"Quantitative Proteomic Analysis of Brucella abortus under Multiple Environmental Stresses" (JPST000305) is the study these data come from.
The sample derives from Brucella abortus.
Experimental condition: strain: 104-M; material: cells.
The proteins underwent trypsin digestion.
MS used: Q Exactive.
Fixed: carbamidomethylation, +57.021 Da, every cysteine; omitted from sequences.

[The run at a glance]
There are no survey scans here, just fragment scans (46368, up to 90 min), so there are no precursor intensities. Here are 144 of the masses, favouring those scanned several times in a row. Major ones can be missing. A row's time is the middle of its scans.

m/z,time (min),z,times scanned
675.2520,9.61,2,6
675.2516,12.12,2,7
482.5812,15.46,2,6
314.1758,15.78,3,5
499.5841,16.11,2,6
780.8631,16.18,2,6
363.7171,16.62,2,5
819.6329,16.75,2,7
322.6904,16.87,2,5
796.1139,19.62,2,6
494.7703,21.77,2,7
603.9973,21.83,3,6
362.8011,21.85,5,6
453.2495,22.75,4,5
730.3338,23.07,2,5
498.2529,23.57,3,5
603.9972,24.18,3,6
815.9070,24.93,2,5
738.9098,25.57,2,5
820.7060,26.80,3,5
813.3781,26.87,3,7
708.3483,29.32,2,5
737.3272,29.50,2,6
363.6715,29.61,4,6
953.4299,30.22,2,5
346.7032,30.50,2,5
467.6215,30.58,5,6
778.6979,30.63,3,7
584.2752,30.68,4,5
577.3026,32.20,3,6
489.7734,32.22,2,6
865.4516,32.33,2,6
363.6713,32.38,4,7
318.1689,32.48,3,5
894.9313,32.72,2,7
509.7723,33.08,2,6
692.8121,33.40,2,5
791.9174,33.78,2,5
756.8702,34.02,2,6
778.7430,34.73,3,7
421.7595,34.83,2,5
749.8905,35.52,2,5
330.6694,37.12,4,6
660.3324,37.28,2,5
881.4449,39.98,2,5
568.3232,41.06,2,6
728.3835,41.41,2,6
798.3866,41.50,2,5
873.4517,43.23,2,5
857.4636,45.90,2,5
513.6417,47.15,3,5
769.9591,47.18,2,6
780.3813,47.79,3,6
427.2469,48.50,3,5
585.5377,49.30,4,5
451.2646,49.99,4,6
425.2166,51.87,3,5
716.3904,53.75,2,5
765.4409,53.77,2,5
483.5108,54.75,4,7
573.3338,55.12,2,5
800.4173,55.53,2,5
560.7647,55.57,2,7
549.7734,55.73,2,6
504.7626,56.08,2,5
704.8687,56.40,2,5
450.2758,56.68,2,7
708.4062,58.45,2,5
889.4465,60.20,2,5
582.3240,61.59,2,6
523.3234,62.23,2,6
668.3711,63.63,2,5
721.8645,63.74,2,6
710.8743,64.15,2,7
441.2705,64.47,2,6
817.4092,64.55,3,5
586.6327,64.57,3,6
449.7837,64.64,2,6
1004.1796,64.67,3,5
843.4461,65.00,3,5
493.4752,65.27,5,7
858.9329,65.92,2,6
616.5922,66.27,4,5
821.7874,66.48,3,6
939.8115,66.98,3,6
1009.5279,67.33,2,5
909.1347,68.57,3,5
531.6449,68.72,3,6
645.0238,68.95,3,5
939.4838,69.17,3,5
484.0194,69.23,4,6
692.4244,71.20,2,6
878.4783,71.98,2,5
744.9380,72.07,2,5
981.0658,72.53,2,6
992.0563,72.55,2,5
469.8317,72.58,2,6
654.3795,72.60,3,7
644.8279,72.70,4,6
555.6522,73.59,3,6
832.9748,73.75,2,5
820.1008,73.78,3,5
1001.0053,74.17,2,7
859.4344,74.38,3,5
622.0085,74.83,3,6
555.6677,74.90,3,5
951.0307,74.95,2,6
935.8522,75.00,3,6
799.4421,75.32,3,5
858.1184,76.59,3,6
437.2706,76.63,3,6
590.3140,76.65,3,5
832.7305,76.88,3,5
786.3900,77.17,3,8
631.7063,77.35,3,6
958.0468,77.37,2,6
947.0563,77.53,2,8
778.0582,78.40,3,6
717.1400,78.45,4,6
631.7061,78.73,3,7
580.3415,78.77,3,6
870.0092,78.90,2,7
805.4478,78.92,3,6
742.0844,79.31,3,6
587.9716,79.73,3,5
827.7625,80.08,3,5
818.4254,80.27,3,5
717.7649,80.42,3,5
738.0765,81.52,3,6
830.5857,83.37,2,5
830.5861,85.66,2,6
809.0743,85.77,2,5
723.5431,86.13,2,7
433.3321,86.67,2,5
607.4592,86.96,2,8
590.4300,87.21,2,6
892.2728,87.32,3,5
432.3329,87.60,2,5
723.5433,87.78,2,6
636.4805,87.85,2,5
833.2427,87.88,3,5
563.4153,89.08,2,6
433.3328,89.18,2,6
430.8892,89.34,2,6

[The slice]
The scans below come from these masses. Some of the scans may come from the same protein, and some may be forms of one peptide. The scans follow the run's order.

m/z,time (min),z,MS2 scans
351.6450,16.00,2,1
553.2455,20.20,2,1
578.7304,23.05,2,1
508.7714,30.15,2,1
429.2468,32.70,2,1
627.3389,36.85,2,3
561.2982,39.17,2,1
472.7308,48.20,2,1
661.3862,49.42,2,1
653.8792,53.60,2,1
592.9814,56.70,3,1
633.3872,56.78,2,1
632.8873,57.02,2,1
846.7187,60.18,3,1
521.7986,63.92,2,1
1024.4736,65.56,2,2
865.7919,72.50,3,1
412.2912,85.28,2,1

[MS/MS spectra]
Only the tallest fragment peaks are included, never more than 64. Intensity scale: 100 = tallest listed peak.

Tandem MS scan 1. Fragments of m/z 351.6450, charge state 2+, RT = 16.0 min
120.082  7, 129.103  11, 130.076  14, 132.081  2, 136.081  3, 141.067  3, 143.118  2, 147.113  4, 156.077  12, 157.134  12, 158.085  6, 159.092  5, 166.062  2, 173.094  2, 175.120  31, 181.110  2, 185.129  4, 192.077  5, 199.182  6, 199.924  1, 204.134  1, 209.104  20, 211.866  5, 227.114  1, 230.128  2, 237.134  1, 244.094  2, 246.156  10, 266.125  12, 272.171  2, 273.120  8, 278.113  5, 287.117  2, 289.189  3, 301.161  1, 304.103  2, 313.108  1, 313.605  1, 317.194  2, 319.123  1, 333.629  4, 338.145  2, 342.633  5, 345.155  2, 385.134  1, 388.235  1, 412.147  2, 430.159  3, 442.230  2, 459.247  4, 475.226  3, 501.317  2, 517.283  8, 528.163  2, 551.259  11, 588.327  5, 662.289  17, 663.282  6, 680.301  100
ID: unidentified

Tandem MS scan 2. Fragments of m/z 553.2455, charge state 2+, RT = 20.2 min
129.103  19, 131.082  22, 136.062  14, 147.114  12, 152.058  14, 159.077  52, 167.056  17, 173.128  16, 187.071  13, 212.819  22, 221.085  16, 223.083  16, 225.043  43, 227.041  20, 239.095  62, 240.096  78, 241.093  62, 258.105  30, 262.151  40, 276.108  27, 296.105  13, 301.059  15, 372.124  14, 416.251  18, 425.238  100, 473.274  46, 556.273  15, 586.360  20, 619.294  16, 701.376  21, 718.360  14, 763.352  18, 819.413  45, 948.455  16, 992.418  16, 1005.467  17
ID: CDEDLGPATK, probability 0.90
Protein: Glycosyltransferase family 2 protein (BruAb1_1818, Q57B51)
What each peak is:
y1 +K: 147.114
y4 +PAT: 416.251
y5 +G: 473.274
y6 +L: 586.360
y7 +D: 701.376
y1-H2O: 129.103
Likely interfering peptide: TGETVDVEEK [z=2] - b2 159.077, y5 619.294, y6 718.360, y7 819.413, y8 948.455

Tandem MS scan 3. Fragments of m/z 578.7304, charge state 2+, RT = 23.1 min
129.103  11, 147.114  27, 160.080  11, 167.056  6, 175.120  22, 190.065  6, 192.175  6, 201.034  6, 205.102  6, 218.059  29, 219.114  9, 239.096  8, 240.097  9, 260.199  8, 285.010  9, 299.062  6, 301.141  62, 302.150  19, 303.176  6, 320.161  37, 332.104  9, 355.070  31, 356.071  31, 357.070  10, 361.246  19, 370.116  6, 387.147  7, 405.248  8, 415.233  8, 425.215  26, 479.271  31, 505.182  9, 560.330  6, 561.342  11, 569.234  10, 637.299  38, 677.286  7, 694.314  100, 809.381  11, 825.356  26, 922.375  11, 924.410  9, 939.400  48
ID: GCNMGPDSYR, probability 0.99
Protein: Arginase (arcB, P0A2Y1)
What each peak is:
y1 +R: 175.120
y3 +SY: 425.215
y5 +PD: 637.299
y6 +G: 694.314
y7 +M: 825.356
y8 +N: 939.400
b2 +GC: 218.059
b3 +N: 332.104
y6-NH3: 677.286
y8-NH3: 922.375
a2: 190.065

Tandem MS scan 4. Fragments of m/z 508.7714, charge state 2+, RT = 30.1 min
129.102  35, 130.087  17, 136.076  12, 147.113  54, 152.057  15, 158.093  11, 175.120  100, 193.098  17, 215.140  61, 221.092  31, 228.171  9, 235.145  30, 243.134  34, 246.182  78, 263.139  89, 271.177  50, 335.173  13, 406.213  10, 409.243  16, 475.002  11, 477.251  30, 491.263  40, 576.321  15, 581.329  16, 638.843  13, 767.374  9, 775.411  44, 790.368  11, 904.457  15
ID: not identified

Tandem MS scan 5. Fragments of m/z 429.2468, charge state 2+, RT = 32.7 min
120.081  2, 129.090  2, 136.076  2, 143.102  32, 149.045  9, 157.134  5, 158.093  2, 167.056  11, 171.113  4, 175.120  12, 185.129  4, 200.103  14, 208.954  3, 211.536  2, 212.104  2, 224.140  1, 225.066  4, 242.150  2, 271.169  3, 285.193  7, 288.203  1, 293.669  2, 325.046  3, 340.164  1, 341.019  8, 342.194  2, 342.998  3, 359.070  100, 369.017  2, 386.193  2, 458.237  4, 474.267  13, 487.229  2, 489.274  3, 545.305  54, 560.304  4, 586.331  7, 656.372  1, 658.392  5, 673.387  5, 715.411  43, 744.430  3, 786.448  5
ID: AAGIADAIR, probability 0.99
Protein: Arginase (arcB, P0A2Y1)
What each peak is:
y1 +R: 175.120
y2 +I: 288.203
y4 +DA: 474.267
y5 +A: 545.305
y6 +I: 658.392
y7 +G: 715.411
y8 +A: 786.448
b3 +AAG: 200.103
y1-NH3: 158.093
internal AGI: 242.150

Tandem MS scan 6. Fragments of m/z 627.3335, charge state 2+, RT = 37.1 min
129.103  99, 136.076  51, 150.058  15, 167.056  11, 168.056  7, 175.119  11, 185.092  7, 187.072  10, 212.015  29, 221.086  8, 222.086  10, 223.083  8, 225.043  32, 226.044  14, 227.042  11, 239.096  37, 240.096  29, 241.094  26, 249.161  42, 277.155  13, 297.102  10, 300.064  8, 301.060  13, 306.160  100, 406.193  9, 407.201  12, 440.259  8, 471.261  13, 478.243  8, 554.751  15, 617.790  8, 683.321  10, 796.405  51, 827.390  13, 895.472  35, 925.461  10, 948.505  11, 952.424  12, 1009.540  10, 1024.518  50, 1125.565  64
ID: KTEVIVYDMR, probability 0.99
Protein: Arginase (arcB, P0A2Y1)
What each peak is:
y1 +R: 175.119
y2 +M: 306.160
y5 +VYD: 683.321
y6 +I: 796.405
y7 +V: 895.472
y8 +E: 1024.518
y9 +T: 1125.565
b8: 948.505
Y immonium: 136.076

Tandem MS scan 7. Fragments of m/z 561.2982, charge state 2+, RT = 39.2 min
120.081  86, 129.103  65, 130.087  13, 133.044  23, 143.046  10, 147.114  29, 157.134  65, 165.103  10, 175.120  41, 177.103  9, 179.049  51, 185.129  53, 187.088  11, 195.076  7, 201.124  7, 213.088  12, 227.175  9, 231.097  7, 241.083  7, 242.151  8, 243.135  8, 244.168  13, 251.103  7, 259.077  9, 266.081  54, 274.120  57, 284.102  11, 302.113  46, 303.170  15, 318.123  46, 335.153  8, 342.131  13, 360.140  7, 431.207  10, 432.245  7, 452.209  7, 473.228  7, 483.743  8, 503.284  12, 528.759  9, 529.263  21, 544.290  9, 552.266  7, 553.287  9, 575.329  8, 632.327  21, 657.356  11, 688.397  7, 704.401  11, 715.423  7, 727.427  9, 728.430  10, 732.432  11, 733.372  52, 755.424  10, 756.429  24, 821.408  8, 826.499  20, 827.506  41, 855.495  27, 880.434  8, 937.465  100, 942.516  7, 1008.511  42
ID: LAGFTEAEGVK, probability 0.99
Protein: HD domain protein (BruAb1_0683, Q57E76)
What each peak is:
y1 +K: 147.114
y4 +EGV: 432.245
y5 +A: 503.284
y6 +E: 632.327
y7 +T: 733.372
y8 +F: 880.434
y9 +G: 937.465
y10 +A: 1008.511
b2 +LA: 185.129
b3 +G: 242.151
y1-H2O: 129.103
y1-NH3: 130.087
y5-H2O++: 243.135
a2: 157.134
F immonium: 120.081

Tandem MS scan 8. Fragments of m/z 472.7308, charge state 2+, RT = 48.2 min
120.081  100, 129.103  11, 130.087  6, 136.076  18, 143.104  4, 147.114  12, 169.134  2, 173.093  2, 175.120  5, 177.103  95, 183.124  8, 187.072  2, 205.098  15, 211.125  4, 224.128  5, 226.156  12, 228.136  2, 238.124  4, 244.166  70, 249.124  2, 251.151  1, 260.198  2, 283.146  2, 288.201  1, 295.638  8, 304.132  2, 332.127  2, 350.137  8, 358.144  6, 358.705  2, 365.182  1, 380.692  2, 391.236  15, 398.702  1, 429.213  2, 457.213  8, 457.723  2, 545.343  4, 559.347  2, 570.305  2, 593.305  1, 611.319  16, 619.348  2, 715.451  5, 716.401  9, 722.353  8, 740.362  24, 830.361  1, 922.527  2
ID: GFEGYFPK, probability 0.99
Protein: Arginase (arcB, P0A2Y1)
What each peak is:
y1 +K: 147.114
y2 +P: 244.166
y3 +F: 391.236
y5 +GY: 611.319
y6 +E: 740.362
b2 +GF: 205.098
y1-H2O: 129.103
y1-NH3: 130.087
y2-H2O: 226.156
y6-H2O: 722.353
a2: 177.103
internal EG: 187.072
internal EGY-H2O: 332.127
internal EGY: 350.137
F immonium: 120.081
Y immonium: 136.076

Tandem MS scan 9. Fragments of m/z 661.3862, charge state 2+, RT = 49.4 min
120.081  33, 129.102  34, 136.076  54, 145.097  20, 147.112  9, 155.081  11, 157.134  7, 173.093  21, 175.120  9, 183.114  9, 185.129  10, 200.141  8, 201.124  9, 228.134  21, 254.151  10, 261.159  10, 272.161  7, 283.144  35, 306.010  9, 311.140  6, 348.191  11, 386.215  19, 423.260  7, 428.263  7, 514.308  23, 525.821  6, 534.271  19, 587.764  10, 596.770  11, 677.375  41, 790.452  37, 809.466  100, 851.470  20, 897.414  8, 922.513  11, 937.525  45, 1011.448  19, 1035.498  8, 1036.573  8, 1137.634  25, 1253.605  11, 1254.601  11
ID: IASLFLYKPNR, probability 0.99
Protein: Glycosyltransferase family 2 protein (BruAb1_1818, Q57B51)
What each peak is:
y1 +R: 175.120
y3 +PN: 386.215
y4 +K: 514.308
y5 +Y: 677.375
y6 +L: 790.452
y7 +F: 937.525
y9 +SL: 1137.634
b2 +IA: 185.129
b3 +S: 272.161
b3-H2O: 254.151
a2: 157.134
internal SL-H2O: 183.114
internal SL: 201.124
internal LF: 261.159
internal SLF: 348.191
F immonium: 120.081
Y immonium: 136.076

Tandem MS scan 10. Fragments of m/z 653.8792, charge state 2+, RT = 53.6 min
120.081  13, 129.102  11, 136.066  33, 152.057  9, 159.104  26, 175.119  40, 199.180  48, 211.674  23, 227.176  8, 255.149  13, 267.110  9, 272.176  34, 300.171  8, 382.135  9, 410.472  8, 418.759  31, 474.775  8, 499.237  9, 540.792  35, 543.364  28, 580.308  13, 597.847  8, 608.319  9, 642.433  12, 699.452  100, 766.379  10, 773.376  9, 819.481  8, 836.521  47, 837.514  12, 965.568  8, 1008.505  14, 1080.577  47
ID: LIDEHGVAALLR, probability 0.99
Protein: Arginase (arcB, P0A2Y1)
What each peak is:
y1 +R: 175.119
y5: 543.364
y6 +V: 642.433
y7 +G: 699.452
y8 +H: 836.521
y8++: 418.759
y10 +DE: 1080.577
y10++: 540.792
b2 +LI: 227.176
y8-NH3: 819.481
y9-NH3++: 474.775
a2: 199.180
internal EH: 267.110
internal DEH: 382.135

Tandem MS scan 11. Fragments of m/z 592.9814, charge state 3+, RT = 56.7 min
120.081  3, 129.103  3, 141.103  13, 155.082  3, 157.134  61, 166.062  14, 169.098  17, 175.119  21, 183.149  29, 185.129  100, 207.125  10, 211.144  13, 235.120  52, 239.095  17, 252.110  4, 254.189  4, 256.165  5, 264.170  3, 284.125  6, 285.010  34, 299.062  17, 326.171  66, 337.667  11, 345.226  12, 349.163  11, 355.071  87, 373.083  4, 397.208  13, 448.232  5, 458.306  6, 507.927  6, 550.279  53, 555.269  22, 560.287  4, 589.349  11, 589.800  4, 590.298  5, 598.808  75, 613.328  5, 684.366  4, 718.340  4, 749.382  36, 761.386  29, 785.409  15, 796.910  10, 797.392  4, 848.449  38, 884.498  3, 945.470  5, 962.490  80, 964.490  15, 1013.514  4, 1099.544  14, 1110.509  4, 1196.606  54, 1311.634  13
ID: LAAPIDPHNVCMLGIR, probability 0.99
Protein: Arginase (arcB, P0A2Y1)
What each peak is:
y1 +R: 175.119
y3 +GI: 345.226
y4 +L: 458.306
y5 +M: 589.349
y6 +C: 749.382
y7 +V: 848.449
y8 +N: 962.490
y9 +H: 1099.544
y9++: 550.279
y10 +P: 1196.606
y10++: 598.808
y11 +D: 1311.634
y13++ +PI: 761.386
y13+++: 507.927
y14++ +A: 796.910
b2 +LA: 185.129
b3 +A: 256.165
y8-NH3: 945.470
y10-NH3++: 590.298
a2: 157.134
internal AP-CO: 141.103
internal AP: 169.098
internal PI-CO: 183.149
internal PH-CO: 207.125
internal PI: 211.144
internal PH: 235.120
internal HN: 252.110
internal PID: 326.171
internal PHN: 349.163
internal APID: 397.208
internal PHNV: 448.232
internal PIDPH: 560.287

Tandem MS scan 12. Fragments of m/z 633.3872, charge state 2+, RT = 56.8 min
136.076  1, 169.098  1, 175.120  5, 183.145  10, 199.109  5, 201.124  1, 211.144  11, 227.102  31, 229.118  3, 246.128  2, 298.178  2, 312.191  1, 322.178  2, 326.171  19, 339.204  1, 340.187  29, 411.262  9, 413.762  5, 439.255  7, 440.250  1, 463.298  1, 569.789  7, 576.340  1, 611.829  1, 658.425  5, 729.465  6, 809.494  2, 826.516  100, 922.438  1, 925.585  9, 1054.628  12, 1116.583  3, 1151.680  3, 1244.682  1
ID: LPEVPAGITIVR as its M+1 isotope, probability 0.99
Protein: Glycosyltransferase family 2 protein (BruAb1_1818, Q57B51)
What each peak is:
y1 +R: 175.120
y6: 658.425
y7 +A: 729.465
y8 +P: 826.516
y8++: 413.762
y9 +V: 925.585
y9++: 463.298
y10 +E: 1054.628
y11 +P: 1151.680
y11++: 576.340
b2 +LP: 211.144
b3 +E: 340.187
b4 +V: 439.255
y8-NH3: 809.494
b3-H2O: 322.178
a3: 312.191
a4: 411.262
internal PA: 169.098
internal PE-CO: 199.109
internal EV-CO: 201.124
internal PE: 227.102
internal EV: 229.118
internal PEV: 326.171
internal PAGI: 339.204
internal PAGIT: 440.250

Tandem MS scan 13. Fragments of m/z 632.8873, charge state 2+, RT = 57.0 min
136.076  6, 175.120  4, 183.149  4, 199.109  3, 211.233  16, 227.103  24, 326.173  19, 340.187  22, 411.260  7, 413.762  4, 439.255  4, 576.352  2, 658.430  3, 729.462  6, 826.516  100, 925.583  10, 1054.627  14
ID: LPEVPAGITIVR, probability 0.99
Protein: Glycosyltransferase family 2 protein (BruAb1_1818, Q57B51)
What each peak is:
y1 +R: 175.120
y6: 658.430
y7 +A: 729.462
y8 +P: 826.516
y8++: 413.762
y9 +V: 925.583
y10 +E: 1054.627
b3 +LPE: 340.187
b4 +V: 439.255
a2: 183.149
a4: 411.260
internal PE-CO: 199.109
internal PE: 227.103
internal PEV: 326.173

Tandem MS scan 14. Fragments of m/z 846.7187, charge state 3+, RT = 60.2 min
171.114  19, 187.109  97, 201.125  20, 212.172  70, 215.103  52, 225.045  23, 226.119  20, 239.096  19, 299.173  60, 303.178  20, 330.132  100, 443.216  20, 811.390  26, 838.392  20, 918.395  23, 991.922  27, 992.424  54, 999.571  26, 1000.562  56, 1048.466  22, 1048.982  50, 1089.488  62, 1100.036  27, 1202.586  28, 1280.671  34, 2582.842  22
ID: DVDILFCDDDKIYDANWHQR, probability 0.99
Protein: Glycosyltransferase family 2 protein (BruAb1_1818, Q57B51)
What each peak is:
y2 +QR: 303.178
y6: 811.390
y8 +YD: 1089.488
y9 +I: 1202.586
y13++: 838.392
y14++ +C: 918.395
y15++ +F: 991.922
y16++ +L: 1048.466
b2 +DV: 215.103
b3 +D: 330.132
b4 +I: 443.216
a2: 187.109
y15++ iso1: 992.424

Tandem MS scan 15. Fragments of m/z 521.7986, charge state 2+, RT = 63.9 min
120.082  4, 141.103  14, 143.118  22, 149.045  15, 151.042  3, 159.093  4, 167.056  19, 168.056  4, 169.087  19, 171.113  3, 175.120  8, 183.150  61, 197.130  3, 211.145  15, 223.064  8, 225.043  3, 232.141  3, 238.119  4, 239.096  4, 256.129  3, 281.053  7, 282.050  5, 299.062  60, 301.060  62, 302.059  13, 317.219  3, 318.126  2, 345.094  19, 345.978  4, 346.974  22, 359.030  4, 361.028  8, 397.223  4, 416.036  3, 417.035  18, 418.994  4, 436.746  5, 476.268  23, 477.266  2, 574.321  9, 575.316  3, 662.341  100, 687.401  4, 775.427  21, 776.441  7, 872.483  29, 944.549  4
ID: GIPIWMIGR, probability 0.99
Protein: Glycosyltransferase family 2 protein (BruAb1_1818, Q57B51)
What each peak is:
y1 +R: 175.120
y2 +G: 232.141
y4 +MI: 476.268
y5 +W: 662.341
y6 +I: 775.427
y7 +P: 872.483
y7++: 436.746
b2 +GI: 171.113
a2: 143.118
internal PIW: 397.223
W immonium: 159.093

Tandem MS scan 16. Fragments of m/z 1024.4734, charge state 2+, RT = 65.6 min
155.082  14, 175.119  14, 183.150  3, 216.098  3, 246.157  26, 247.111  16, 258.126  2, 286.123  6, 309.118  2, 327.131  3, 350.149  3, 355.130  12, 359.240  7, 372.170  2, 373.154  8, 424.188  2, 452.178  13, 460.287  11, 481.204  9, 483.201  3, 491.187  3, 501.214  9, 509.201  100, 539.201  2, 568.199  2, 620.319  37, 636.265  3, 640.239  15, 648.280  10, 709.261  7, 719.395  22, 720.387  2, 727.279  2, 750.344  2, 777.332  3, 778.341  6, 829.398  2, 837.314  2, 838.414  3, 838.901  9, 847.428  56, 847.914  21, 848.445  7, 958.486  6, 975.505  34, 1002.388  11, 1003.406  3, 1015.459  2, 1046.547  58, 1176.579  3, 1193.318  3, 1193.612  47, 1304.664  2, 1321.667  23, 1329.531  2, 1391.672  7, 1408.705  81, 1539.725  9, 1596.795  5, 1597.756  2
ID: no confident match

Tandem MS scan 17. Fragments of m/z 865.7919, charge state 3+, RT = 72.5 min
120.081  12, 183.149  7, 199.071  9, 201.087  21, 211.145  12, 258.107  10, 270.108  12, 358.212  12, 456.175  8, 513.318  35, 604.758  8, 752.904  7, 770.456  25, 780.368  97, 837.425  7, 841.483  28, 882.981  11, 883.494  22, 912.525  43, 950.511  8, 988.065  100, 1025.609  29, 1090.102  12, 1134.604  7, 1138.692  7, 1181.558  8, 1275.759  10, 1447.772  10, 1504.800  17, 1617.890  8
ID: ESAEGFPIFLGGDHLLAAGTVPGIAR, probability 0.90
Protein: Arginase (arcB, P0A2Y1)
What each peak is:
y5: 513.318
y8 +GTV: 770.456
y9 +A: 841.483
y10 +A: 912.525
y11 +L: 1025.609
y12 +L: 1138.692
y13 +H: 1275.759
y16 +GGD: 1504.800
y16++: 752.904
y17 +L: 1617.890
y18++ +F: 882.981
y20++ +PI: 988.065
y22++ +GF: 1090.102
b2-H2O: 199.071
b3-H2O: 270.108
b5-H2O: 456.175
internal PI-CO: 183.149
internal AE: 201.087
internal PI: 211.145
internal AEG: 258.107
internal FPI: 358.212
F immonium: 120.081

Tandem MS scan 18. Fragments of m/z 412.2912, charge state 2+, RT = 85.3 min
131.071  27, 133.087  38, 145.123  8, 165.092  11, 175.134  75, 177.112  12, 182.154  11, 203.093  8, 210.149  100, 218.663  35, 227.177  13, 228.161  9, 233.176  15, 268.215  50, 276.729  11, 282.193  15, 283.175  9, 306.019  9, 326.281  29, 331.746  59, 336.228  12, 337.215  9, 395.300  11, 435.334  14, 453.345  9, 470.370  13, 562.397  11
ID: none found

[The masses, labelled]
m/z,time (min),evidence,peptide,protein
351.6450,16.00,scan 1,not assigned,-
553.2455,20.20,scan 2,CDEDLGPATK,Glycosyltransferase family 2 protein (Q57B51)
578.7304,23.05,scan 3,GCNMGPDSYR,arcB
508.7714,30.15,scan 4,not assigned,-
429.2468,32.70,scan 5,AAGIADAIR,arcB
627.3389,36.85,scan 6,KTEVIVYDMR,arcB
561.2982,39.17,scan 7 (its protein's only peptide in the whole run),LAGFTEAEGVK,HD domain protein (Q57E76) (rests on one peptide)
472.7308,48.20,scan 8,GFEGYFPK,arcB
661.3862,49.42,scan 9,IASLFLYKPNR,Glycosyltransferase family 2 protein (Q57B51)
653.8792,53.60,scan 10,LIDEHGVAALLR,arcB
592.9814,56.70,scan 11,LAAPIDPHNVCMLGIR,arcB
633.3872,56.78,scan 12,LPEVPAGITIVR as its M+1 isotope,Glycosyltransferase family 2 protein (Q57B51)
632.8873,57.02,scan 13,LPEVPAGITIVR,Glycosyltransferase family 2 protein (Q57B51)
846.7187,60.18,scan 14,DVDILFCDDDKIYDANWHQR,Glycosyltransferase family 2 protein (Q57B51)
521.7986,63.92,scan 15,GIPIWMIGR,Glycosyltransferase family 2 protein (Q57B51)
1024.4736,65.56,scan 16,not assigned,-
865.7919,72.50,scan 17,ESAEGFPIFLGGDHLLAAGTVPGIAR,arcB
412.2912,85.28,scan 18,not assigned,-

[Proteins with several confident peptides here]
- Scans 2, 9, 12, 13, 14 and 15: 5 peptides of Glycosyltransferase family 2 protein (BruAb1_1818, Q57B51). These scans cover residues 54-75, 87-106, 156-166 and 215-223 of its 299 residues.
- Scans 3, 5, 6, 8, 10, 11 and 17: 7 peptides of Arginase (arcB, P0A2Y1). These scans cover residues 18-36, 83-108, 152-175 and 187-208 of its 306 residues.